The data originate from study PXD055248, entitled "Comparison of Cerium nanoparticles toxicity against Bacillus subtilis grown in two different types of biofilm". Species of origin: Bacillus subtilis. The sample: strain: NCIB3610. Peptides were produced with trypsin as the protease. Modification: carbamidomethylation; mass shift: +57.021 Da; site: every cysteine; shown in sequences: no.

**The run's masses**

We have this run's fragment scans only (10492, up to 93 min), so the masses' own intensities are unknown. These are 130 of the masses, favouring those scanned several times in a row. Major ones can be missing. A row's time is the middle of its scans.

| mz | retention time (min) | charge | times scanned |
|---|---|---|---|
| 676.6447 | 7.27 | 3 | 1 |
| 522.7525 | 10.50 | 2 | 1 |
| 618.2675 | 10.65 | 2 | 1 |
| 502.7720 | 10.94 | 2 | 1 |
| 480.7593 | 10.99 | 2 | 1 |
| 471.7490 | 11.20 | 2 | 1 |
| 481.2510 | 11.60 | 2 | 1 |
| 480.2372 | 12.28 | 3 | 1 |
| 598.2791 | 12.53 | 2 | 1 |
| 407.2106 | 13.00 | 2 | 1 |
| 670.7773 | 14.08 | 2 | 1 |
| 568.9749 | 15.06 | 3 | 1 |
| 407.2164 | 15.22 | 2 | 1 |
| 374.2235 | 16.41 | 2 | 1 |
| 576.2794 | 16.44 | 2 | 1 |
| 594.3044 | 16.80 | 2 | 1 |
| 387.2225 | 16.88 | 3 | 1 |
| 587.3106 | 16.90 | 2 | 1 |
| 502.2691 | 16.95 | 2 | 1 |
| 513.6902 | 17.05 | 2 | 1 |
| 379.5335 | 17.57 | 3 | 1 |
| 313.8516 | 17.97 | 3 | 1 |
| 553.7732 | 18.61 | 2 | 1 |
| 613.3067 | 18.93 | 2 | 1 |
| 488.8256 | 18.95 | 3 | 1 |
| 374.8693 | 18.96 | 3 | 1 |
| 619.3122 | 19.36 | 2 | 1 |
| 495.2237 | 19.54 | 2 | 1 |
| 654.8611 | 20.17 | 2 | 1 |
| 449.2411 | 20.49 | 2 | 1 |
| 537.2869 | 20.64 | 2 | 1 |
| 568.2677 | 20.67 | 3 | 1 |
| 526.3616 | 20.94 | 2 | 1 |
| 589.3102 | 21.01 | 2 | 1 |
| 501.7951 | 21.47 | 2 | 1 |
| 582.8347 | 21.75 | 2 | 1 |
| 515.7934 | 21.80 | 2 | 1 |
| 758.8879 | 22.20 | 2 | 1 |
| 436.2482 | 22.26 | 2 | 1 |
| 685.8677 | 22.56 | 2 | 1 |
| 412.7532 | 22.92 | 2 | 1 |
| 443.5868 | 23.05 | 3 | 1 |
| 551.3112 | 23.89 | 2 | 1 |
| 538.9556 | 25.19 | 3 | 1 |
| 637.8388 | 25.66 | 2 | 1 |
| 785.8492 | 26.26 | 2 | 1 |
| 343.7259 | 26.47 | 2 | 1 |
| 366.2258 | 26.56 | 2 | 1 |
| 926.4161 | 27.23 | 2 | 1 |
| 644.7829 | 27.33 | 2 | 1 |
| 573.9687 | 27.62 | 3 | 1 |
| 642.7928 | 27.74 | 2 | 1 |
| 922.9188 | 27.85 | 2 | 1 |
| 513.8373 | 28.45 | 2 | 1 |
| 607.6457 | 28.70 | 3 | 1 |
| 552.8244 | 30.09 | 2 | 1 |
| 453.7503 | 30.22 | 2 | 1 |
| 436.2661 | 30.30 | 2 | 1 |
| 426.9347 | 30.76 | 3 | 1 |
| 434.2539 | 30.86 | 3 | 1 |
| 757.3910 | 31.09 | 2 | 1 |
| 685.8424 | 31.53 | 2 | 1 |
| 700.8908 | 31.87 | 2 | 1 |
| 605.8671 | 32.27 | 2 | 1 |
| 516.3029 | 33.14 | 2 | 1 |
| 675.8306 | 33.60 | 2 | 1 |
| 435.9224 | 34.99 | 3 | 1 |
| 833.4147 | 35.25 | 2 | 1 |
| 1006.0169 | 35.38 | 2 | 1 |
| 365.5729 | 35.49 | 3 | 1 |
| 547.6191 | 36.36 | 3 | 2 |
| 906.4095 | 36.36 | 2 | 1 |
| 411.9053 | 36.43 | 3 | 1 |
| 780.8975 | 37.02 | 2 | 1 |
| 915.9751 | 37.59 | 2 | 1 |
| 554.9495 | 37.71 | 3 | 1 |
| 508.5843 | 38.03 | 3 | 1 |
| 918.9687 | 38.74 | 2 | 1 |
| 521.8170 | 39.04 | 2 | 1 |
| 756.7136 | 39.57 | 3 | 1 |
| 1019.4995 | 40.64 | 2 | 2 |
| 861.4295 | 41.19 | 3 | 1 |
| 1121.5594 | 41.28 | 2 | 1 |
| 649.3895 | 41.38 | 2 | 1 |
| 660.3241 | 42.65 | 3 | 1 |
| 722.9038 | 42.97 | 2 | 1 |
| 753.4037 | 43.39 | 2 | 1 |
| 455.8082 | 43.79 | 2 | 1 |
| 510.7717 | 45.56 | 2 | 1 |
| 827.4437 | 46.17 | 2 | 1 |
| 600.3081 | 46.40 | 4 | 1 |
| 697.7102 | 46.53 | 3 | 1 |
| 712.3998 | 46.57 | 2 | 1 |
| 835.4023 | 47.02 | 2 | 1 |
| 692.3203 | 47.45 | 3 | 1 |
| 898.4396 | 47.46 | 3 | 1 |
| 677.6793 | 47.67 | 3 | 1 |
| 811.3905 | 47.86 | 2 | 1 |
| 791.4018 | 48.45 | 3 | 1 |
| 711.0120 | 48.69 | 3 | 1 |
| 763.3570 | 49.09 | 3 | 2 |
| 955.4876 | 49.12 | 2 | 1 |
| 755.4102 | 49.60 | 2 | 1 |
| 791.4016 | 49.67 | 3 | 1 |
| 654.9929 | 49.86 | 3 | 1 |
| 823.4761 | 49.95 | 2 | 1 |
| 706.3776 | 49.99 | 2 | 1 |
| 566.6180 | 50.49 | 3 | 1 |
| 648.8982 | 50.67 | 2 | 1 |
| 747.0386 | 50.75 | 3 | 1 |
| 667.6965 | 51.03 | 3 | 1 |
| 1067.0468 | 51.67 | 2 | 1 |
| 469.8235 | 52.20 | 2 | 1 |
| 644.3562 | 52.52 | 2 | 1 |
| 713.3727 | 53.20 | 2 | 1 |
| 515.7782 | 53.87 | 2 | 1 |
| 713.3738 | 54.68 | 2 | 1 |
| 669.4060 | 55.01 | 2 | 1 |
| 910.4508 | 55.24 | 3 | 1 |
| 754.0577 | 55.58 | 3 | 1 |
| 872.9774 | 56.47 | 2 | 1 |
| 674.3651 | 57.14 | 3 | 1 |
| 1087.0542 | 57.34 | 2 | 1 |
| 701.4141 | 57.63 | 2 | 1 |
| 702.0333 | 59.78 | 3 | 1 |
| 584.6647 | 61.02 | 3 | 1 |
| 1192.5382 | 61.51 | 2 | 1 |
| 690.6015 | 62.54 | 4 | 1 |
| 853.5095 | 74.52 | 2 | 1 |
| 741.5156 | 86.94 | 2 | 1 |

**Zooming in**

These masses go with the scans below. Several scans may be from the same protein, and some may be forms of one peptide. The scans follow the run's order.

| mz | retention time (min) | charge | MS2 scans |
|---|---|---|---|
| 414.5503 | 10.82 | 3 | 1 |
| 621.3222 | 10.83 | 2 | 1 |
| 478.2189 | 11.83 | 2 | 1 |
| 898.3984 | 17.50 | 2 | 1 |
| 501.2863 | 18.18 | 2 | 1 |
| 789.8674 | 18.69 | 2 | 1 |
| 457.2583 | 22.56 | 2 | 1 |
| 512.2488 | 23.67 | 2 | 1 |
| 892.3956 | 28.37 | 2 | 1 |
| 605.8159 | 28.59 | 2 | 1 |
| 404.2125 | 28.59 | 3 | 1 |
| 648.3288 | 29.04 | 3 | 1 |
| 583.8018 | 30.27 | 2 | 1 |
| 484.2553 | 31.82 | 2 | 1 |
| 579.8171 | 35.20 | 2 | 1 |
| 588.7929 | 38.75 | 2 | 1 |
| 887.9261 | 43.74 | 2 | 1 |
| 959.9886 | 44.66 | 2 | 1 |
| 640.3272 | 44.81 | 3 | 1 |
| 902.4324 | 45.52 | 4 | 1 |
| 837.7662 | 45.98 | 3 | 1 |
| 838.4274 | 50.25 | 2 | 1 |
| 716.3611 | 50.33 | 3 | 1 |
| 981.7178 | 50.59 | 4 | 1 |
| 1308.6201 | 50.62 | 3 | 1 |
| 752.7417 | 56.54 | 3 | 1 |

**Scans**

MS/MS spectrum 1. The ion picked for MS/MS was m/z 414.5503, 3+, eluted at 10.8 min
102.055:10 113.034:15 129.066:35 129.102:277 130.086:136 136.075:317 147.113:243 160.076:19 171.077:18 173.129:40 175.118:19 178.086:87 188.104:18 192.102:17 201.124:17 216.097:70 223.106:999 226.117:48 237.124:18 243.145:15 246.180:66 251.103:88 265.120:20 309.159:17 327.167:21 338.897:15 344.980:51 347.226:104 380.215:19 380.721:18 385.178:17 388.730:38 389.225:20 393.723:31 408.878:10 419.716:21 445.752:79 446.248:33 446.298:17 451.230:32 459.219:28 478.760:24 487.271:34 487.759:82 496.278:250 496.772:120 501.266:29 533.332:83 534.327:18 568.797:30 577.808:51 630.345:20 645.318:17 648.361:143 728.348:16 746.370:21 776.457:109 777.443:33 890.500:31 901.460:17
Marked peaks: 147.113 = y1 +K | 246.180 = y2 +V | 347.226 = y3 +T | 446.298 = y4 +V | 533.332 = y5 +S | 648.361 = y6 +D | 776.457 = y7 +K | 388.730 = y7²⁺ | 890.500 = y8 +N | 445.752 = y8²⁺ | 496.278 = y9²⁺ +T | 577.808 = y10²⁺ +Y | 251.103 = b2 +SY | 129.102 = y1-H2O | 130.086 = y1-NH3 | 630.345 = y6-H2O | 380.215 = y7-NH3²⁺ | 487.271 = y9-H2O²⁺ | 487.759 = y9-NH3²⁺ | 568.797 = y10-H2O²⁺ | 223.106 = a2 | 408.878 = precursor-NH3³⁺ | 173.129 = internal VT-CO | 188.104 = internal TN-CO | 201.124 = internal VT | 216.097 = internal TN | 237.124 = internal YT-CO | 243.145 = internal NK | 265.120 = internal YT | 459.219 = internal TNKD | 136.075 = Imm-Y
Hits:
1. SYTNKDSVTVK, near certain, 99%
Protein: Bacillopeptidase F (bpr, P16397)

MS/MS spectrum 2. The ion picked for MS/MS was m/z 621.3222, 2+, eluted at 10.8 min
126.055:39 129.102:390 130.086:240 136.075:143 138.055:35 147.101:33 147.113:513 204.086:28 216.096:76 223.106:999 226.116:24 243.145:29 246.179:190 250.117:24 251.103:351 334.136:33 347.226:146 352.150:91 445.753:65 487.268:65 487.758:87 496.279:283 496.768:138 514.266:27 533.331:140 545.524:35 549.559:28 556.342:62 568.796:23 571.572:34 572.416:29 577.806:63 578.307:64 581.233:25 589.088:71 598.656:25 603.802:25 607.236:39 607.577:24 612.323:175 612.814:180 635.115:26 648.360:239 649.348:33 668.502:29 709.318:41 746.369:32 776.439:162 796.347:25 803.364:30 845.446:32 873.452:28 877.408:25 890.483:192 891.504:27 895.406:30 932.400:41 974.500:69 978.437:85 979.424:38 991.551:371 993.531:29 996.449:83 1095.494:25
Same neutral mass as scan 1, at another charge and at about the same time. Shared peaks include that scan's y3, y5, y6, y7, y8, y8²⁺, y9²⁺ and y10²⁺.
Marked peaks: 147.113 = y1 +K | 246.179 = y2 +V | 347.226 = y3 +T | 533.331 = y5 +SV | 648.360 = y6 +D | 776.439 = y7 +K | 890.483 = y8 +N | 445.753 = y8²⁺ | 991.551 = y9 +T | 496.279 = y9²⁺ | 577.806 = y10²⁺ +Y | 251.103 = b2 +SY | 352.150 = b3 +T | 709.318 = b6 +NKD | 796.347 = b7 +S | 895.406 = b8 +V | 996.449 = b9 +T | 129.102 = y1-H2O | 130.086 = y1-NH3 | 873.452 = y8-NH3 | 974.500 = y9-NH3 | 487.268 = y9-H2O²⁺ | 487.758 = y9-NH3²⁺ | 568.796 = y10-H2O²⁺ | 334.136 = b3-H2O | 877.408 = b8-H2O | 978.437 = b9-H2O | 979.424 = b9-NH3 | 223.106 = a2 | 612.323 = precursor-H2O²⁺ | 612.814 = precursor-NH3²⁺ | 216.096 = internal TN | 243.145 = internal NK | 136.075 = Imm-Y | 578.307 = y10²⁺+i
Hits:
1. SYTNKDSVTVK, near certain, 99%
Protein: Bacillopeptidase F (bpr, P16397)

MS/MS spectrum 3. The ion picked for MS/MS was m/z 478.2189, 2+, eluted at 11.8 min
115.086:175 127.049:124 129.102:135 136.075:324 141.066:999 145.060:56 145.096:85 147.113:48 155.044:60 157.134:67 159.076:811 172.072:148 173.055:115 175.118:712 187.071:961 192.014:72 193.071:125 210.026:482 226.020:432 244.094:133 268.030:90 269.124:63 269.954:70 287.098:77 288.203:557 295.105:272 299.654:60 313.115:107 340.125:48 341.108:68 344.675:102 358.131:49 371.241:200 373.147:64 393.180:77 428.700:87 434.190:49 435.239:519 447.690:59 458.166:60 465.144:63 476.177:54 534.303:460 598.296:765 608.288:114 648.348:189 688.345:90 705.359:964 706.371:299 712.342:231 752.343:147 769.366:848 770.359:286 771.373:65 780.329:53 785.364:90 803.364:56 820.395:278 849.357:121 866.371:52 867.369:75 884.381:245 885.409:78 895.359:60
Marked peaks: 175.118 = y1 +R | 288.203 = y2 +I | 435.239 = y3 +M(ox) | 598.296 = y4 +Y | 299.654 = y4²⁺ | 712.342 = y5 +N | 769.366 = y6 +G | 884.381 = y7 +D | 187.071 = b2 +AD | 244.094 = b3 +G | 358.131 = b4 +N | 371.241 = y3-CH4SO | 534.303 = y4-CH4SO | 648.348 = y5-CH4SO | 752.343 = y6-NH3 | 820.395 = y7-CH4SO | 866.371 = y7-H2O | 867.369 = y7-NH3 | 434.190 = y7-NH3²⁺ | 340.125 = b4-H2O | 341.108 = b4-NH3 | 159.076 = a2 | 145.060 = internal DG-CO | 172.072 = internal GN | 173.055 = internal DG | 287.098 = internal DGN | 136.075 = Imm-Y
Hits:
1. ADGNYM(ox)IR, near certain, 99%
Protein: Bacillopeptidase F (bpr, P16397)

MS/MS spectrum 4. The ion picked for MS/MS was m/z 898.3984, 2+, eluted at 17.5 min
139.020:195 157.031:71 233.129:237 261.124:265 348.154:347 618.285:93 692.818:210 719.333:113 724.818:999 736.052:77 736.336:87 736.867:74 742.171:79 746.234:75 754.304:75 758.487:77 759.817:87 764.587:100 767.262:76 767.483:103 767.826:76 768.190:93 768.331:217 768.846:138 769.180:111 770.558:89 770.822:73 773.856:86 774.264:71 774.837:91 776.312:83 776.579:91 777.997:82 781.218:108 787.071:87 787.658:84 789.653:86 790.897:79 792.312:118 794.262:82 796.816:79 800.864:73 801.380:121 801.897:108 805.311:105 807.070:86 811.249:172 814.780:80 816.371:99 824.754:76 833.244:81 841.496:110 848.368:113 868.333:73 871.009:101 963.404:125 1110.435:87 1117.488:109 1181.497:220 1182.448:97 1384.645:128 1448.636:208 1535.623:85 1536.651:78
Marked peaks: 618.285 = y6 | 719.333 = y7 +T | 848.368 = y8 +E | 963.404 = y9 +D | 1110.435 = y10 +M(ox) | 1181.497 = y11 +A | 1448.636 = y14 +PGL | 724.818 = y14²⁺ | 768.331 = y15²⁺ +S | 261.124 = b2 +PY | 348.154 = b3 +S | 692.818 = y14-CH4SO²⁺ | 736.336 = y15-CH4SO²⁺ | 759.817 = y15-NH3²⁺ | 233.129 = a2
Hits:
1. PYSPGLAM(ox)DETGQNSGR, very likely, 85%
2. something unlisted, long shot, 15%
Protein: Bacillopeptidase F (bpr, P16397)

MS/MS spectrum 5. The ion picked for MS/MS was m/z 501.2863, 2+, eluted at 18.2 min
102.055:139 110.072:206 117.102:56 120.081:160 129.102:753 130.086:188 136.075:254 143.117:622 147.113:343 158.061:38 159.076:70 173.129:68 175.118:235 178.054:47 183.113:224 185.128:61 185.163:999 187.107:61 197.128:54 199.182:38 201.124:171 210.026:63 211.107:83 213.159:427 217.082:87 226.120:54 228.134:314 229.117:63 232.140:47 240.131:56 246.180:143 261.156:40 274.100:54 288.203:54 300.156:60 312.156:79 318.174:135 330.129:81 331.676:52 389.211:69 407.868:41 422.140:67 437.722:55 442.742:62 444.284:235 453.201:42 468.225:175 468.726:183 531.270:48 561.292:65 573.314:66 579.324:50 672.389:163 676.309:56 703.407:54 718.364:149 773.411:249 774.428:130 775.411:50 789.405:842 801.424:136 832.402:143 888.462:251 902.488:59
Marked peaks: 147.113 = y1 +K | 261.156 = y2 +N | 318.174 = y3 +G | 389.211 = y4 +A | 718.364 = y7 +TDL | 789.405 = y8 +A | 902.488 = y9 +I | 213.159 = b2 +VI | 129.102 = y1-H2O | 130.086 = y1-NH3 | 300.156 = y6-H2O²⁺ | 442.742 = y9-H2O²⁺ | 185.163 = a2
Hits:
1. VIATDLAGNK, near certain, 99%
Protein: Bacillopeptidase F (bpr, P16397)

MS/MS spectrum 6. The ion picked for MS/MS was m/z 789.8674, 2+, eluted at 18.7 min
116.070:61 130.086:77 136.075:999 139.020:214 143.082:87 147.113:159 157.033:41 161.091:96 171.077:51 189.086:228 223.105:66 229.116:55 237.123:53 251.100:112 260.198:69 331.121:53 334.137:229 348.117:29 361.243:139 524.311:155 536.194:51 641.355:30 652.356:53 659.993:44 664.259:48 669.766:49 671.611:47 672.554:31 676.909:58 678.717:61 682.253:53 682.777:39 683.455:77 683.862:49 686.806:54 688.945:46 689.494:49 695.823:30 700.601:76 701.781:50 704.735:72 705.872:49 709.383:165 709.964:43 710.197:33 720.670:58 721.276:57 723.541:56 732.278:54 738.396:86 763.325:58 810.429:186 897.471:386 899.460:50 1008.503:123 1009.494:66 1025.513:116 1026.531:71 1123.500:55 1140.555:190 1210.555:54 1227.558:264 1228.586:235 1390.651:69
Marked peaks: 147.113 = y1 +K | 260.198 = y2 +L | 361.243 = y3 +T | 524.311 = y4 +Y | 652.356 = y5 +Q | 709.383 = y6 +G | 810.429 = y7 +T | 897.471 = y8 +S | 1025.513 = y9 +Q | 1140.555 = y10 +D | 1390.651 = y12 +YS | 695.823 = y12²⁺ | 189.086 = b2 +ST | 130.086 = y1-NH3 | 1008.503 = y9-NH3 | 1210.555 = y11-NH3 | 171.077 = b2-H2O | 334.137 = b3-H2O | 536.194 = b5-H2O | 664.259 = b6-H2O | 161.091 = a2 | 223.105 = internal YS-CO | 251.100 = internal YS | 136.075 = Imm-Y
Hits:
1. STYSDQSTGQYTLK, near certain, 99%
Protein: Bacillopeptidase F (bpr, P16397)

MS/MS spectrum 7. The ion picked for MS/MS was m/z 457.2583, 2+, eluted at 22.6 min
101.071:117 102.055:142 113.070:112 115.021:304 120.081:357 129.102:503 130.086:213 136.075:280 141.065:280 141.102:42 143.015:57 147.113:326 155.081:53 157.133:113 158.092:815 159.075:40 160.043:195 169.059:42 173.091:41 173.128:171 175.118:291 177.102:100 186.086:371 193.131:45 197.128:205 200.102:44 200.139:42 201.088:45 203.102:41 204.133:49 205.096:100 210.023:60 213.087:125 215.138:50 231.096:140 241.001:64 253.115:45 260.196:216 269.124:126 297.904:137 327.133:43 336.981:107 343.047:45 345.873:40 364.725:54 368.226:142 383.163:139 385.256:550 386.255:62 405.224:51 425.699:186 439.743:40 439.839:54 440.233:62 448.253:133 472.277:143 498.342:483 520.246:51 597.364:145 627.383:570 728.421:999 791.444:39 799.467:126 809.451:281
Marked peaks: 175.118 = y1 +R | 385.256 = y3 +PL | 498.342 = y4 +L | 627.383 = y5 +E | 728.421 = y6 +T | 364.725 = y6²⁺ | 799.467 = y7 +A | 186.086 = b2 +NA | 368.226 = y3-NH3 | 169.059 = b2-NH3 | 269.124 = b3-H2O | 158.092 = a2 | 448.253 = precursor-H2O²⁺ | 155.081 = internal AT-H2O | 173.091 = internal AT | 203.102 = internal TE-CO | 213.087 = internal TE-H2O | 231.096 = internal TE | 102.055 = Imm-E
Hits:
1. NATELPLR, near certain, 99%
Protein: Bacillopeptidase F (bpr, P16397)

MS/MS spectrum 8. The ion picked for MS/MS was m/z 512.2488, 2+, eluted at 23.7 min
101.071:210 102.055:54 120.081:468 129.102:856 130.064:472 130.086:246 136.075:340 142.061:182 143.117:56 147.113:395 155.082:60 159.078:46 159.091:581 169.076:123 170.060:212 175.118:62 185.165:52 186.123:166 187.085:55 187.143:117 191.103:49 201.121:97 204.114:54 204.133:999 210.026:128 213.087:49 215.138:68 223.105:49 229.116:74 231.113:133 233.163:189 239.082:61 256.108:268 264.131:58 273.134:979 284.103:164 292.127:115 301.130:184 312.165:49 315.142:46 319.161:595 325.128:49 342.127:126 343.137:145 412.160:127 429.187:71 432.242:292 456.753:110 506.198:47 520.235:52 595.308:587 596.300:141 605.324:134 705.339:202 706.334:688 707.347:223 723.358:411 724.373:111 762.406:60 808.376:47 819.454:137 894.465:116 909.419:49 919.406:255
Marked peaks: 147.113 = y1 +K | 204.133 = y2 +G | 319.161 = y3 +D | 432.242 = y4 +I | 595.308 = y5 +Y | 723.358 = y6 +Q | 301.130 = b2 +NW | 429.187 = b3 +Q | 705.339 = b5 +YI | 129.102 = y1-H2O | 130.086 = y1-NH3 | 186.123 = y2-H2O | 706.334 = y6-NH3 | 284.103 = b2-NH3 | 412.160 = b3-NH3 | 273.134 = a2 | 229.116 = internal ID | 264.131 = internal QY-CO | 292.127 = internal QY | 315.142 = internal WQ | 520.235 = internal QYID | 101.071 = Imm-Q | 136.075 = Imm-Y | 159.091 = Imm-W
Hits:
1. NWQYIDGK, near certain, 99%
Protein: Bacillopeptidase F (bpr, P16397)

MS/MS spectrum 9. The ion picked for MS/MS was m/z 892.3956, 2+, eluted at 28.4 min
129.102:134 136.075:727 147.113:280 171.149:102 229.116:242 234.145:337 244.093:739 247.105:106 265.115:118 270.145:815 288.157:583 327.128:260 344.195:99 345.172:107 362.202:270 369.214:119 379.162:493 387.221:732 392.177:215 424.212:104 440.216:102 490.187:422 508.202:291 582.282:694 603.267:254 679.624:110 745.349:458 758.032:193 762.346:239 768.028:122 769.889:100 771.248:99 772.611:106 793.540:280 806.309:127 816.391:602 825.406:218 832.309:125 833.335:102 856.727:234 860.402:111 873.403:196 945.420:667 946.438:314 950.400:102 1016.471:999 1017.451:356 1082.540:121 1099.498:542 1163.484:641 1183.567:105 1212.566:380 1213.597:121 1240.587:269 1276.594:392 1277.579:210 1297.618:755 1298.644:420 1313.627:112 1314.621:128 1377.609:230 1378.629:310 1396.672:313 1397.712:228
Marked peaks: 147.113 = y1 +K | 234.145 = y2 +S | 362.202 = y3 +Q | 582.282 = y5 +GY | 745.349 = y6 +Y | 816.391 = y7 +A | 945.420 = y8 +E | 1016.471 = y9 +A | 1163.484 = y10 +M(ox) | 1276.594 = y11 +L | 1377.609 = y12 +T | 244.093 = b3 +AGD | 508.202 = b5 +YT | 129.102 = y1-H2O | 344.195 = y3-H2O | 345.172 = y3-NH3 | 1099.498 = y10-CH4SO | 1313.627 = y12-CH4SO | 762.346 = y13-NH3²⁺ | 490.187 = b5-H2O | 603.267 = b6-H2O | 950.400 = b9-H2O | 247.105 = internal YT-H2O | 265.115 = internal YT | 379.162 = internal YQS | 136.075 = Imm-Y | 1314.621 = y12-CH4SO+i
Hits:
1. AGDYTLM(ox)AEAYGYQSK, near certain, 99%
Protein: Bacillopeptidase F (bpr, P16397)

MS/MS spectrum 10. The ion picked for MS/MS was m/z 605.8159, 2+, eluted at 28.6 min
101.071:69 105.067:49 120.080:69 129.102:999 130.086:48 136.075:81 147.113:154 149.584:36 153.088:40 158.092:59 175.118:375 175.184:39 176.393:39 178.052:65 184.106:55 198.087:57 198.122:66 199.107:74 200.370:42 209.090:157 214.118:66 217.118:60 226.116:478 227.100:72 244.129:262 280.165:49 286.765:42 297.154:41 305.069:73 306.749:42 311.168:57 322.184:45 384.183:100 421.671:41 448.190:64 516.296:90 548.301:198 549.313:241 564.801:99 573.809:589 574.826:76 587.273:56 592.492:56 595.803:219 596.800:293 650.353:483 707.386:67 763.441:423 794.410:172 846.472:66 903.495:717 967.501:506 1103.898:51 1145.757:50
Marked peaks: 175.118 = y1 +R | 322.184 = y2 +F | 549.313 = y5 +GGL | 650.353 = y6 +T | 763.441 = y7 +L | 967.501 = y9 +GM(ox) | 548.301 = y10²⁺ +K | 244.129 = b2 +DK | 448.190 = b4 +GM(ox) | 158.092 = y1-NH3 | 226.116 = b2-H2O | 227.100 = b2-NH3 | 596.800 = precursor-H2O²⁺ | 120.080 = Imm-F
Hits:
1. DKGM(ox)LTGGLFR, near certain, 99%
Protein: Bacillopeptidase F (bpr, P16397)

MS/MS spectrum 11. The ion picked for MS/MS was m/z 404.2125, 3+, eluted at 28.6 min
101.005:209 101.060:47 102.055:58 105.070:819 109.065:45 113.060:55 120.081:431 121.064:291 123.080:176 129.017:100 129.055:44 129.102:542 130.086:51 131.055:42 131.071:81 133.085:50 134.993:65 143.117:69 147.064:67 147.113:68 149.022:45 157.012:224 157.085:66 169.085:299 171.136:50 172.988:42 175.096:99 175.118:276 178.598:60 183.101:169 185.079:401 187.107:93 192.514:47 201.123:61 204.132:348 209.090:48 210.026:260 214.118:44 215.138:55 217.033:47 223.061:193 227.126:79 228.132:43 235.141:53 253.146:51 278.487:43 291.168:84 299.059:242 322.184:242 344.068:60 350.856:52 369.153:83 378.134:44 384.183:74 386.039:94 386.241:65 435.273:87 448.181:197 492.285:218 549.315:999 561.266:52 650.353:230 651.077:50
The same neutral mass as scan 10, at another charge and at about the same time. Shared peaks include that scan's b4, y1, y2, y5 and y6.
Marked peaks: 175.118 = y1 +R | 322.184 = y2 +F | 435.273 = y3 +L | 492.285 = y4 +G | 549.315 = y5 +G | 650.353 = y6 +T | 448.181 = b4 | 561.266 = b5 +L | 384.183 = b4-CH4SO | 228.132 = internal GGL | 120.081 = Imm-F
Hits:
1. DKGM(ox)LTGGLFR, near certain, 99%
Protein: Bacillopeptidase F (bpr, P16397)

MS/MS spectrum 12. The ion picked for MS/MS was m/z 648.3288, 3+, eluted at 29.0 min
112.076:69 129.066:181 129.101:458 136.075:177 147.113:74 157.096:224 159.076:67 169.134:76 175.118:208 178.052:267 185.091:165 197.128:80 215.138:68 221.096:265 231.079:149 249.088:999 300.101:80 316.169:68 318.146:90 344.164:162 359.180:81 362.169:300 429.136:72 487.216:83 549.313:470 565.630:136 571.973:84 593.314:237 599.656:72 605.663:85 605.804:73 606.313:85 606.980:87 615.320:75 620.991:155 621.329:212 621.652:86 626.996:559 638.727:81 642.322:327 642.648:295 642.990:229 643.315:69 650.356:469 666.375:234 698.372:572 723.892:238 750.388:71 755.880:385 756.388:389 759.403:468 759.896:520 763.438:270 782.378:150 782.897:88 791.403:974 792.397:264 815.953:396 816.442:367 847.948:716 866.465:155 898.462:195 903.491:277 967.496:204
Relative to scan 10, the neutral mass is about 732.35 Da heavier. The peaks in common include scan 10's y1, y5, y6, y7 and y9.
Marked peaks: 175.118 = y1 +R | 549.313 = y5 | 650.356 = y6 +T | 763.438 = y7 +L | 967.496 = y9 +GM(ox) | 605.804 = y11²⁺ +DK | 698.372 = y13²⁺ +GK | 755.880 = y14²⁺ +D | 791.403 = y15²⁺ +A | 847.948 = y16²⁺ +L | 565.630 = y16³⁺ | 898.462 = y17²⁺ +T | 249.088 = b2 +M(ox)T | 362.169 = b3 +L | 759.403 = y15-CH4SO²⁺ | 782.897 = y15-NH3²⁺ | 866.465 = y17-CH4SO²⁺ | 185.091 = b2-CH4SO | 231.079 = b2-H2O | 344.164 = b3-H2O | 221.096 = a2 | 642.322 = precursor-H2O³⁺ | 642.648 = precursor-NH3³⁺ | 159.076 = internal TG | 197.128 = internal TL-H2O | 215.138 = internal TL | 318.146 = internal GM(ox)L | 756.388 = y14²⁺+i
Hits:
1. M(ox)TLADGKDKGM(ox)LTGGLFR, near certain, 99%
Protein: Bacillopeptidase F (bpr, P16397)

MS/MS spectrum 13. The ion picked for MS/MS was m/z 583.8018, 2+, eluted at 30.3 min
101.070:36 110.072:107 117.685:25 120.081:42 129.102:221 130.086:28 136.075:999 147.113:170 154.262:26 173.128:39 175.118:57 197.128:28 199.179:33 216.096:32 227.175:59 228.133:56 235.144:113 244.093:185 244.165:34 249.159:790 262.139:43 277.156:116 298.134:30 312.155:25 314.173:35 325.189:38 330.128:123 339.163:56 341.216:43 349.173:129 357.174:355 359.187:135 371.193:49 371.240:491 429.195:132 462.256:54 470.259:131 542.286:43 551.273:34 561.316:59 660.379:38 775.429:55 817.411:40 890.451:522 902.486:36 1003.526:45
Marked peaks: 147.113 = y1 +K | 262.139 = y2 +D | 349.173 = y3 +S | 462.256 = y4 +L | 561.316 = y5 +V | 775.429 = y7 +DV | 890.451 = y8 +D | 1003.526 = y9 +I | 277.156 = b2 +YI | 129.102 = y1-H2O | 130.086 = y1-NH3 | 249.159 = a2 | 314.173 = internal DVV | 330.128 = internal DDV | 429.195 = internal DDVV | 136.075 = Imm-Y
Hits:
1. YIDDVVLSDK, near certain, 99%
Protein: Bacillopeptidase F (bpr, P16397)

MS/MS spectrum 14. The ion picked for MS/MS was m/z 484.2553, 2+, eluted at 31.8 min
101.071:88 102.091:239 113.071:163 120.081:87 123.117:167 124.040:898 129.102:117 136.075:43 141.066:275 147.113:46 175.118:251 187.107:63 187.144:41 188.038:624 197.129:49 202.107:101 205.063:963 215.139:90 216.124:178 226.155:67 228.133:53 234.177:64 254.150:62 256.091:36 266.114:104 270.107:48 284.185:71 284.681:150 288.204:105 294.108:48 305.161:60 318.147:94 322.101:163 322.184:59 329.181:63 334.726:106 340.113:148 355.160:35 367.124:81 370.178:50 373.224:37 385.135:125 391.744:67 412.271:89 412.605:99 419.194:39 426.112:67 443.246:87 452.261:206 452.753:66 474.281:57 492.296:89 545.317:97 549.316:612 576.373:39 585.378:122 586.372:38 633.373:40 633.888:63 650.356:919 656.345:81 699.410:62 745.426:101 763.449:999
Compared with scan 11, the neutral mass is about 243.12 Da lighter. Recurring here: scan 11's y1, y2, y4, y5 and y6. Moved by the same mass: scan 11's b4 to 205.063 (b2 here), b5 to 318.147 (b3 here).
Marked peaks: 175.118 = y1 +R | 322.184 = y2 +F | 492.296 = y4 +GL | 549.316 = y5 +G | 650.356 = y6 +T | 763.449 = y7 +L | 205.063 = b2 +GM(ox) | 318.147 = b3 +L | 419.194 = b4 +T | 305.161 = y2-NH3 | 474.281 = y4-H2O | 745.426 = y7-H2O | 373.224 = y7-H2O²⁺ | 141.066 = b2-CH4SO | 254.150 = b3-CH4SO | 187.144 = internal LT-CO | 197.129 = internal LT-H2O | 215.139 = internal LT | 228.133 = internal GGL | 329.181 = internal LTGG | 120.081 = Imm-F
Hits:
1. GM(ox)LTGGLFR, near certain, 99%
Protein: Bacillopeptidase F (bpr, P16397)

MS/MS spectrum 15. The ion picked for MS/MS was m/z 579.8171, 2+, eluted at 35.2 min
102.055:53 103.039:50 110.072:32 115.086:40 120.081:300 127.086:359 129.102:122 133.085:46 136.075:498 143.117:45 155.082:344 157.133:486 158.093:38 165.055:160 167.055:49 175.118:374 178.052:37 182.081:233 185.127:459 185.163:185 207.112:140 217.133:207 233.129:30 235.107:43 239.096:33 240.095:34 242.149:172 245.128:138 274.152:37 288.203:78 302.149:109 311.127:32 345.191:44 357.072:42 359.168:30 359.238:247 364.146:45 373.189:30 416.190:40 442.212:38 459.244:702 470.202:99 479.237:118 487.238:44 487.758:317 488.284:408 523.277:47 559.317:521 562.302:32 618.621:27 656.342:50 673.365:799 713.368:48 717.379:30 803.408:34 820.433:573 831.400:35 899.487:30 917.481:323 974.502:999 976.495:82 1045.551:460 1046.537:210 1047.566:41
Marked peaks: 175.118 = y1 +R | 288.203 = y2 +L | 359.238 = y3 +A | 488.284 = y4 +E | 559.317 = y5 +A | 673.365 = y6 +N | 820.433 = y7 +F | 917.481 = y8 +P | 459.244 = y8²⁺ | 974.502 = y9 +G | 487.758 = y9²⁺ | 1045.551 = y10 +A | 523.277 = y10²⁺ | 185.127 = b2 +IA | 242.149 = b3 +G | 158.093 = y1-NH3 | 656.342 = y6-NH3 | 803.408 = y7-NH3 | 899.487 = y8-H2O | 479.237 = y9-NH3²⁺ | 157.133 = a2 | 127.086 = internal GP-CO | 155.082 = internal GP | 217.133 = internal PF-CO | 245.128 = internal PF | 302.149 = internal GPF | 359.168 = internal PFN | 416.190 = internal GPFN | 102.055 = Imm-E | 120.081 = Imm-F
Hits:
1. IAGPFNAEALR, near certain, 99%
Protein: Bacillopeptidase F (bpr, P16397)

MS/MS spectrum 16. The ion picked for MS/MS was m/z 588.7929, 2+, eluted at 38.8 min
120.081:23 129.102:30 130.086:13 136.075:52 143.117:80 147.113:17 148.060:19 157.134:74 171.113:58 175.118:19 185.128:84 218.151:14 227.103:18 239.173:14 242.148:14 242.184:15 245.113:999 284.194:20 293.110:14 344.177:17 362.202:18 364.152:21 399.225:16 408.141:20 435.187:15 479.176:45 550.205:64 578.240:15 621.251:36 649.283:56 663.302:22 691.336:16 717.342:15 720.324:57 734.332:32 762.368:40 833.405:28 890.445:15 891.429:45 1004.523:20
Marked peaks: 148.060 = y1 +E | 245.113 = y2 +P | 344.177 = y3 +V | 185.128 = b2 +AL | 284.194 = b3 +V | 399.225 = b4 +D | 691.336 = b6 +YE | 762.368 = b7 +A | 833.405 = b8 +A | 227.103 = y2-H2O | 157.134 = a2 | 143.117 = internal AV-CO | 171.113 = internal AV | 242.148 = internal AAV | 364.152 = internal YEA | 408.141 = internal DYE | 435.187 = internal YEAA | 479.176 = internal DYEA | 136.075 = Imm-Y
Hits:
1. ALVDYEAAVPE, near certain, 99%
Protein: Bacillopeptidase F (bpr, P16397)

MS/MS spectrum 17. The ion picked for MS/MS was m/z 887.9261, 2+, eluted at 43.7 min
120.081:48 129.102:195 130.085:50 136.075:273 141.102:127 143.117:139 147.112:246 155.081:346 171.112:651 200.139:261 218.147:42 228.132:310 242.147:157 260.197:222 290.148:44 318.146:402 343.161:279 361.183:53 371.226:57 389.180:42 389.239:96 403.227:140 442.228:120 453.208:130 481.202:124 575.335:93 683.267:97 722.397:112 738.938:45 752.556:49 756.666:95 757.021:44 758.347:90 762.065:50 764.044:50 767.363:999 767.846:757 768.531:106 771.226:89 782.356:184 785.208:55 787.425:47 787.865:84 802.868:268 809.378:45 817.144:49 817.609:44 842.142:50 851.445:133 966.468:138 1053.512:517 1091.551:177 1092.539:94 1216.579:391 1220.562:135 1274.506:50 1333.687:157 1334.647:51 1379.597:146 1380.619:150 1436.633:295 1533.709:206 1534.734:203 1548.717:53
Marked peaks: 147.112 = y1 +K | 260.197 = y2 +L | 389.239 = y3 +E | 575.335 = y5 +SV | 722.397 = y6 +F | 851.445 = y7 +E | 966.468 = y8 +D | 1053.512 = y9 +S | 1216.579 = y10 +Y | 1436.633 = y12 +GY | 1533.709 = y13 +P | 767.363 = y13²⁺ | 802.868 = y14²⁺ +A | 171.112 = b2 +VA | 242.147 = b3 +A | 809.378 = b8 | 129.102 = y1-H2O | 130.085 = y1-NH3 | 371.226 = y3-H2O | 758.347 = y13-H2O²⁺ | 143.117 = a2 | 155.081 = internal PG | 318.146 = internal PGY | 389.180 = internal APGY | 481.202 = internal PGYY | 683.267 = internal PGYYSD | 120.081 = Imm-F | 136.075 = Imm-Y
Hits:
1. VAAPGYYSDEFSVELK, very likely, 90%
Protein: Bacillopeptidase F (bpr, P16397)

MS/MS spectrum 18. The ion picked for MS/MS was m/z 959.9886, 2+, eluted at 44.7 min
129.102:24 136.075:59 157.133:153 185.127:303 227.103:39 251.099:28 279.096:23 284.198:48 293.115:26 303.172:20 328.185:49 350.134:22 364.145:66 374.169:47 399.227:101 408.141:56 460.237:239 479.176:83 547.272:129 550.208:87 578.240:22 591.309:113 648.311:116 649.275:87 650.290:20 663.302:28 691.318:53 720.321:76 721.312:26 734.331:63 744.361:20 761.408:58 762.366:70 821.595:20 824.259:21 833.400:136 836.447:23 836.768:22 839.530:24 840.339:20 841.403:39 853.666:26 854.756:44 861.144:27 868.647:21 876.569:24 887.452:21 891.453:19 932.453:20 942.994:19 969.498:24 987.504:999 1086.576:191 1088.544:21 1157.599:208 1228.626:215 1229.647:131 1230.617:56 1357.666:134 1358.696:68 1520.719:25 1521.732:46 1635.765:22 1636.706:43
Relative to scan 16, this peptide measures about 742.39 Da heavier. Recurring here: that scan's b2, b3, b4, b7 and b8. Moved by the same mass: that scan's y2 to 987.504 (y9 here), y3 to 1086.576 (y10 here).
Marked peaks: 460.237 = y4 | 547.272 = y5 +S | 648.311 = y6 +T | 761.408 = y7 +I | 987.504 = y9 +PE | 1086.576 = y10 +V | 1157.599 = y11 +A | 1228.626 = y12 +A | 1357.666 = y13 +E | 1520.719 = y14 +Y | 1635.765 = y15 +D | 185.127 = b2 +AL | 284.198 = b3 +V | 399.227 = b4 +D | 691.318 = b6 +YE | 762.366 = b7 +A | 833.400 = b8 +A | 932.453 = b9 +V | 129.102 = y1-H2O | 969.498 = y9-H2O | 744.361 = b7-H2O | 157.133 = a2 | 227.103 = internal PE | 251.099 = internal DY-CO | 279.096 = internal DY | 328.185 = internal LVD | 408.141 = internal DYE | 479.176 = internal DYEA | 136.075 = Imm-Y | 1521.732 = y14+i
Hits:
1. ALVDYEAAVPEITSPTDK, near certain, 99%
Protein: Bacillopeptidase F (bpr, P16397)

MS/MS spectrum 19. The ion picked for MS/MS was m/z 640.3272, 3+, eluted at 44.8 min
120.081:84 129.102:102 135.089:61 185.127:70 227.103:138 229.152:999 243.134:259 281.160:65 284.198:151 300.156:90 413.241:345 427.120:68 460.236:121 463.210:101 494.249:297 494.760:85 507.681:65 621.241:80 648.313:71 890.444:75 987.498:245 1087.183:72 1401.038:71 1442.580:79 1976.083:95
Same neutral mass as scan 18, in a different charge state and at about the same time. Recurring here: that scan's b2, b3, y4, y6 and y9.
Marked peaks: 460.236 = y4 | 648.313 = y6 +TS | 890.444 = y8 +EI | 987.498 = y9 +P | 494.249 = y9²⁺ | 185.127 = b2 +AL | 284.198 = b3 +V | 129.102 = y1-H2O
Hits:
1. ALVDYEAAVPEITSPTDK, very likely, 90%
Protein: Bacillopeptidase F (bpr, P16397)

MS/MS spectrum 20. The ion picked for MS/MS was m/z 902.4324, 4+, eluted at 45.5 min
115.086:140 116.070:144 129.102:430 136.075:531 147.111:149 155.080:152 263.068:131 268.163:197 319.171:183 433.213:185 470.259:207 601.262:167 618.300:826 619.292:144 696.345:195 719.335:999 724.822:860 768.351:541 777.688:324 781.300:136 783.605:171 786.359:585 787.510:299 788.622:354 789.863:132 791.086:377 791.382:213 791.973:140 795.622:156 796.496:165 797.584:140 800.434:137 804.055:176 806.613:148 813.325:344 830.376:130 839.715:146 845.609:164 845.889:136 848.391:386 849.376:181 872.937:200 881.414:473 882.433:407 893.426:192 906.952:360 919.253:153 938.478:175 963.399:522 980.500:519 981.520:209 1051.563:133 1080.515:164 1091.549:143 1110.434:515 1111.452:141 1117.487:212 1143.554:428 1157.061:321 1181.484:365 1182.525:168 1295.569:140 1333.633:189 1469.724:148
Compared with scan 4, the neutral mass is about 1810.92 Da heavier. Shared peaks include that scan's y6, y7, y9, y10, y11 and y14²⁺.
Marked peaks: 319.171 = y3 +SGR | 433.213 = y4 +N | 618.300 = y6 +GQ | 719.335 = y7 +T | 848.391 = y8 +E | 963.399 = y9 +D | 1110.434 = y10 +M(ox) | 1181.484 = y11 +A | 724.822 = y14²⁺ +PGL | 768.351 = b6 | 980.500 = b8 +LV | 1143.554 = b9 +Y | 800.434 = b13²⁺ | 1157.061 = b20²⁺ | 601.262 = y6-NH3 | 830.376 = y8-H2O | 1117.487 = y11-CH4SO | 155.080 = internal PG | 263.068 = internal M(ox)D | 268.163 = internal PGL | 136.075 = Imm-Y
Hits:
1. VDKDFYLVYIQSKPDPYSPGLAM(ox)DETGQNSGR, very likely, 90%
Protein: Bacillopeptidase F (bpr, P16397)

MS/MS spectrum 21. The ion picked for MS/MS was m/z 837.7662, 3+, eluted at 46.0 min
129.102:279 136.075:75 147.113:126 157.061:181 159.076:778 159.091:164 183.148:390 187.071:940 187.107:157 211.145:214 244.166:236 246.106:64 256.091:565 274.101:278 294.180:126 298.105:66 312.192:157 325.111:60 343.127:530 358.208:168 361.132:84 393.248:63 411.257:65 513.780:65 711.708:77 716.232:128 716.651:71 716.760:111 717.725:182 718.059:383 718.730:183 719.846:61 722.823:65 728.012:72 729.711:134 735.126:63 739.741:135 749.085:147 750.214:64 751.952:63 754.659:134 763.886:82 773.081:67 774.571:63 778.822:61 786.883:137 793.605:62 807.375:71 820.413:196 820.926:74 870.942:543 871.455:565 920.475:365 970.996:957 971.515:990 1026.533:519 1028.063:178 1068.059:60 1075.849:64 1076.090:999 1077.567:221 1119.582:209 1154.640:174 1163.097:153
Marked peaks: 147.113 = y1 +K | 244.166 = y2 +P | 358.208 = y3 +N | 1026.533 = y9 | 513.780 = y9²⁺ | 1154.640 = y10 +K | 763.886 = y13²⁺ +DQE | 820.413 = y14²⁺ +L | 870.942 = y15²⁺ +T | 920.475 = y16²⁺ +V | 970.996 = y17²⁺ +T | 1076.090 = y19²⁺ +PI | 1119.582 = y20²⁺ +S | 1163.097 = y21²⁺ +S | 187.071 = b2 +DA | 274.101 = b3 +S | 361.132 = b4 +S | 129.102 = y1-H2O | 256.091 = b3-H2O | 343.127 = b4-H2O | 159.076 = a2 | 246.106 = a3 | 183.148 = internal PI-CO | 211.145 = internal PI | 294.180 = internal PIT-H2O | 312.192 = internal PIT | 411.257 = internal PITV
Hits:
1. DASSPITVTLDQEKPELTLDNPK, near certain, 99%
Protein: Bacillopeptidase F (bpr, P16397)

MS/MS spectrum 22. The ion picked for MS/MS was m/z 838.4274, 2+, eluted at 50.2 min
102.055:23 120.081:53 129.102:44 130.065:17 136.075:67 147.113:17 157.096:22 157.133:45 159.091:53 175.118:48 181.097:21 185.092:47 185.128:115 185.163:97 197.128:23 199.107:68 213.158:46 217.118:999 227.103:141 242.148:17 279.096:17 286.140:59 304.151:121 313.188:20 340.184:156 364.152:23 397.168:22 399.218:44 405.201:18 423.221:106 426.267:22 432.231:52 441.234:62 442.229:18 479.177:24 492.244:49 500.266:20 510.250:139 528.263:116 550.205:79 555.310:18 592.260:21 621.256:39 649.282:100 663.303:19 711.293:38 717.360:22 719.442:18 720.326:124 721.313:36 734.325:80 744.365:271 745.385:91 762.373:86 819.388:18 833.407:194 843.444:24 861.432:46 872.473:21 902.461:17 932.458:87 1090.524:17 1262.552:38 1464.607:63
Compared with scan 19, this peptide measures about 243.12 Da lighter. Shared peaks include scan 19's b2. Moved by the same mass: scan 19's y4 to 217.118 (y2 here), y6 to 405.201 (y4 here), y9 to 744.365 (y7 here).
Marked peaks: 217.118 = y2 +PT | 304.151 = y3 +S | 405.201 = y4 +T | 744.365 = y7 +PEI | 843.444 = y8 +V | 185.128 = b2 +AL | 399.218 = b4 +VD | 762.373 = b7 +YEA | 833.407 = b8 +A | 932.458 = b9 +V | 102.055 = y1-H2O | 199.107 = y2-H2O | 286.140 = y3-H2O | 500.266 = y5-H2O | 157.133 = a2 | 157.096 = internal SP-CO | 185.092 = internal SP | 185.163 = internal LV-CO | 197.128 = internal VP | 213.158 = internal LV | 227.103 = internal PE | 242.148 = internal AAV | 279.096 = internal DY | 340.184 = internal PEI | 364.152 = internal YEA | 441.234 = internal PEIT | 479.177 = internal DYEA | 528.263 = internal PEITS | 136.075 = Imm-Y
Hits:
1. ALVDYEAAVPEITSPT, near certain, 98%
Protein: Bacillopeptidase F (bpr, P16397)

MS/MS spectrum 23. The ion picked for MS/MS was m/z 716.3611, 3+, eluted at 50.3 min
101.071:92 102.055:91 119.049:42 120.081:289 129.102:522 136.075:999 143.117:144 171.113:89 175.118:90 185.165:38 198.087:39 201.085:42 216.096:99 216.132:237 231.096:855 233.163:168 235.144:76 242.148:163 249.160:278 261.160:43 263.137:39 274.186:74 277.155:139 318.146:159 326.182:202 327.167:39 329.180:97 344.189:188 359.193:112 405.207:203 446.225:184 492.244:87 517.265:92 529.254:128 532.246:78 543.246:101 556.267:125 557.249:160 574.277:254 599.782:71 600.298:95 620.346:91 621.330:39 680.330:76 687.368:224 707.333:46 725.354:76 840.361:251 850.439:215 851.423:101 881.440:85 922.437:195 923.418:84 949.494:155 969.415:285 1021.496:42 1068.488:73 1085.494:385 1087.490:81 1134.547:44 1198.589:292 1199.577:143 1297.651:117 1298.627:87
Marked peaks: 231.096 = y2 +PD | 359.193 = y3 +K | 446.225 = y4 +S | 574.277 = y5 +Q | 687.368 = y6 +I | 344.189 = y6²⁺ | 850.439 = y7 +Y | 949.494 = y8 +V | 171.113 = b2 +GI | 318.146 = b3 +M(ox) | 532.246 = b5 +VD | 922.437 = b8 +KDF | 1085.494 = b9 +Y | 543.246 = b9²⁺ | 1198.589 = b10 +L | 1297.651 = b11 +V | 851.423 = b14²⁺ +YIQ | 556.267 = y5-H2O | 557.249 = y5-NH3 | 1021.496 = b9-CH4SO | 1068.488 = b9-NH3 | 143.117 = a2 | 198.087 = internal QS-H2O | 216.096 = internal QS | 216.132 = internal SK | 235.144 = internal VY-CO | 242.148 = internal IQ | 249.160 = internal YL-CO | 263.137 = internal VY | 277.155 = internal YL | 329.180 = internal IQS | 492.244 = internal YIQS | 101.071 = Imm-Q | 120.081 = Imm-F | 136.075 = Imm-Y
Hits:
1. GIM(ox)VDKDFYLVYIQSKPD, near certain, 99%
Protein: Bacillopeptidase F (bpr, P16397)

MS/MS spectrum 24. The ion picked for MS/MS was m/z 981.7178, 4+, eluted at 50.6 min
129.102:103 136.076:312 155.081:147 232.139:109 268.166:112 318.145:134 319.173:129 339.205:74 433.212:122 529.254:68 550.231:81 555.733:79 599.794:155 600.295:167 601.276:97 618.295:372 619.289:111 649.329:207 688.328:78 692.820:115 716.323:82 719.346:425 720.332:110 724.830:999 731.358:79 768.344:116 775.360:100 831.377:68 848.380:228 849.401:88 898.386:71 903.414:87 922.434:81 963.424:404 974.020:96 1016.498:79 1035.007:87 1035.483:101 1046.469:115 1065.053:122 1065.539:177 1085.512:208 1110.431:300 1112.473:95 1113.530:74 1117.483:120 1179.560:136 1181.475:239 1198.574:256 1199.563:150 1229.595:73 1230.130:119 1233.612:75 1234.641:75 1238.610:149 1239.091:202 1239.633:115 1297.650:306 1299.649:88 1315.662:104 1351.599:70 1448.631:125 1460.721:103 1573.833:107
Against scan 20, the neutral mass is about 317.14 Da heavier. Recurring here: that scan's y3, y4, y6, y7, y8, y10, y11 and y14²⁺. Shifted by that mass: scan 20's b6 to 1085.512 (b9 here), b8 to 1297.650 (b11 here), b9 to 1460.721 (b12 here).
Marked peaks: 232.139 = y2 +GR | 319.173 = y3 +S | 433.212 = y4 +N | 618.295 = y6 +GQ | 719.346 = y7 +T | 848.380 = y8 +E | 963.424 = y9 +D | 1110.431 = y10 +M(ox) | 555.733 = y10²⁺ | 1181.475 = y11 +A | 1351.599 = y13 +GL | 1448.631 = y14 +P | 724.830 = y14²⁺ | 768.344 = y15²⁺ +S | 898.386 = y17²⁺ +PY | 318.145 = b3 +GIM(ox) | 775.360 = b7 | 922.434 = b8 +F | 1085.512 = b9 +Y | 1198.574 = b10 +L | 599.794 = b10²⁺ | 1297.650 = b11 +V | 649.329 = b11²⁺ | 1460.721 = b12 +Y | 1065.053 = b18²⁺ | 1238.610 = b21²⁺ +PYS | 1315.662 = b23²⁺ +PG | 600.295 = y6-H2O | 601.276 = y6-NH3 | 1117.483 = y11-CH4SO | 716.323 = y14-NH3²⁺ | 1229.595 = b21-H2O²⁺ | 155.081 = internal PG | 268.166 = internal PGL | 339.205 = internal PGLA | 136.076 = Imm-Y
Hits:
1. GIM(ox)VDKDFYLVYIQSKPDPYSPGLAM(ox)DETGQNSGR, near certain, 99%
Protein: Bacillopeptidase F (bpr, P16397)

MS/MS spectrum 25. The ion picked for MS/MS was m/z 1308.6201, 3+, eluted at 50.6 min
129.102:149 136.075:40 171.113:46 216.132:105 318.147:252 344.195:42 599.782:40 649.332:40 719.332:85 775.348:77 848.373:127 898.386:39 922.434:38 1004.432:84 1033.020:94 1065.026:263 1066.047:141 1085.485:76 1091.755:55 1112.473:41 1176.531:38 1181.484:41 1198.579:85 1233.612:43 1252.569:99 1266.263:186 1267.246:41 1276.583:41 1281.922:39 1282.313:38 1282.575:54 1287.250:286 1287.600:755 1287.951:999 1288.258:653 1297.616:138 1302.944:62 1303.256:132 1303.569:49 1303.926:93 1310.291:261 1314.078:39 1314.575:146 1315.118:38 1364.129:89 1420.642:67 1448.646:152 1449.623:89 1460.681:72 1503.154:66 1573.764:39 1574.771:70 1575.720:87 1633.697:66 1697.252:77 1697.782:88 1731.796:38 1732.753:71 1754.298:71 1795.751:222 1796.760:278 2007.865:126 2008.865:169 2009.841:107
Same neutral mass as scan 24, in a different charge state and at about the same time. Shared peaks include scan 24's b10, b10²⁺, b11²⁺, y7, y8, y11, y14 and y17²⁺.
Marked peaks: 719.332 = y7 | 848.373 = y8 +E | 1181.484 = y11 +AM(ox)D | 1448.646 = y14 +PGL | 1795.751 = y17 +PYS | 898.386 = y17²⁺ | 2007.865 = y19 +PD | 1004.432 = y19²⁺ | 1314.078 = y24²⁺ | 1754.298 = y31²⁺ | 171.113 = b2 +GI | 318.147 = b3 +M(ox) | 775.348 = b7 | 922.434 = b8 +F | 1085.485 = b9 +Y | 1198.579 = b10 +L | 599.782 = b10²⁺ | 1297.616 = b11 +V | 649.332 = b11²⁺ | 1460.681 = b12 +Y | 1573.764 = b13 +I | 1065.026 = b18²⁺ | 1276.583 = y12-H2O | 1302.944 = precursor-NH3³⁺ | 136.075 = Imm-Y | 1574.771 = b13+i | 1796.760 = y17+i | 2008.865 = y19+i
Hits:
1. GIM(ox)VDKDFYLVYIQSKPDPYSPGLAM(ox)DETGQNSGR, very likely, 90%
Protein: Bacillopeptidase F (bpr, P16397)

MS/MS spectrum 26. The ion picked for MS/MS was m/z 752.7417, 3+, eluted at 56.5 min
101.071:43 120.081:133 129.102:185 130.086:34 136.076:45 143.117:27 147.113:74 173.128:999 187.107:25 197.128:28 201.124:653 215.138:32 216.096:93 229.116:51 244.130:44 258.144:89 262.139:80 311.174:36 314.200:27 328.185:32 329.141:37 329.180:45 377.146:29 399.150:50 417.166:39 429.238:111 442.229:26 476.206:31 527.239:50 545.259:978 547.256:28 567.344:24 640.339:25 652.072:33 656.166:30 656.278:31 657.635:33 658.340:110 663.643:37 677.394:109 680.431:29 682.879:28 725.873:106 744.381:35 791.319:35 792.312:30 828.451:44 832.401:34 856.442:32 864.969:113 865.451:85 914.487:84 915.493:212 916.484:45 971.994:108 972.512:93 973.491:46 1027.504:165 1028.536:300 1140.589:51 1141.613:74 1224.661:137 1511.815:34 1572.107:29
Marked peaks: 147.113 = y1 +K | 262.139 = y2 +D | 545.259 = y5 +PGE | 658.340 = y6 +I | 828.451 = y8 +GL | 915.493 = y9 +S | 1224.661 = y12 +PVI | 864.969 = y16²⁺ | 914.487 = y17²⁺ +V | 971.994 = y18²⁺ +D | 1028.536 = y19²⁺ +I | 201.124 = b2 +TV | 429.238 = b4 +ID | 129.102 = y1-H2O | 130.086 = y1-NH3 | 244.130 = y2-H2O | 216.096 = y4-NH3²⁺ | 527.239 = y5-H2O | 640.339 = y6-H2O | 856.442 = y16-NH3²⁺ | 173.128 = a2 | 197.128 = internal PV | 229.116 = internal ID | 258.144 = internal ISG | 328.185 = internal VID | 377.146 = internal NFD | 399.150 = internal PGED | 442.229 = internal IDVN | 120.081 = Imm-F
Hits:
1. TVIDVNFDKPVISGLIPGEDK, near certain, 99%
Protein: Bacillopeptidase F (bpr, P16397)

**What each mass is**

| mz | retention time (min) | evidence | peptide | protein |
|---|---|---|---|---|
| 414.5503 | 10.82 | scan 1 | SYTNKDSVTVK | bpr |
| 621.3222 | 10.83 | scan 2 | SYTNKDSVTVK | bpr |
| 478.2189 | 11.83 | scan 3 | ADGNYM(ox)IR | bpr |
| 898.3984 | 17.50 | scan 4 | PYSPGLAM(ox)DETGQNSGR | bpr |
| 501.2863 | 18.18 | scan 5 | VIATDLAGNK | bpr |
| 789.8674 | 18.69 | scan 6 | STYSDQSTGQYTLK | bpr |
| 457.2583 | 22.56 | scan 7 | NATELPLR | bpr |
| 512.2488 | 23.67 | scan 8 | NWQYIDGK | bpr |
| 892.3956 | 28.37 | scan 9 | AGDYTLM(ox)AEAYGYQSK | bpr |
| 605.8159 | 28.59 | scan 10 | DKGM(ox)LTGGLFR | bpr |
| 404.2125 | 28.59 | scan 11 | DKGM(ox)LTGGLFR | bpr |
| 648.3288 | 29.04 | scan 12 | M(ox)TLADGKDKGM(ox)LTGGLFR | bpr |
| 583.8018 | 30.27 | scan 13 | YIDDVVLSDK | bpr |
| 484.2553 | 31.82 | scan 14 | GM(ox)LTGGLFR | bpr |
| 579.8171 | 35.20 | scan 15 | IAGPFNAEALR | bpr |
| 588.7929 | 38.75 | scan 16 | ALVDYEAAVPE | bpr |
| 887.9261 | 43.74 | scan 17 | VAAPGYYSDEFSVELK | bpr |
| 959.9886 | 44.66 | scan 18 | ALVDYEAAVPEITSPTDK | bpr |
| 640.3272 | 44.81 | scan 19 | ALVDYEAAVPEITSPTDK | bpr |
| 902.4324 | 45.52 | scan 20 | VDKDFYLVYIQSKPDPYSPGLAM(ox)DETGQNSGR | bpr |
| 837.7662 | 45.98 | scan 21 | DASSPITVTLDQEKPELTLDNPK | bpr |
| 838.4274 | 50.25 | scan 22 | ALVDYEAAVPEITSPT | bpr |
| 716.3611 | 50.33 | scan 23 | GIM(ox)VDKDFYLVYIQSKPD | bpr |
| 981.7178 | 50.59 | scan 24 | GIM(ox)VDKDFYLVYIQSKPDPYSPGLAM(ox)DETGQNSGR | bpr |
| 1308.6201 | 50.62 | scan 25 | GIM(ox)VDKDFYLVYIQSKPDPYSPGLAM(ox)DETGQNSGR | bpr |
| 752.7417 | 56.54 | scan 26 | TVIDVNFDKPVISGLIPGEDK | bpr |

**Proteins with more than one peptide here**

- Scans 1, 2, 3, 4, 5, 6, 7, 8, 9, 10, 11, 12, 13, 14, 15, 16, 17, 18, 19, 20, 21, 22, 23, 24, 25 and 26: 22 peptides of Bacillopeptidase F (bpr, P16397). These scans cover residues 781-790, 854-867, 870-885, 961-976, 1019-1036, 1068-1078, 1091-1133, 1140-1176, 1230-1252, 1305-1314, 1319-1339 and 1376-1383 of its 1433 residues.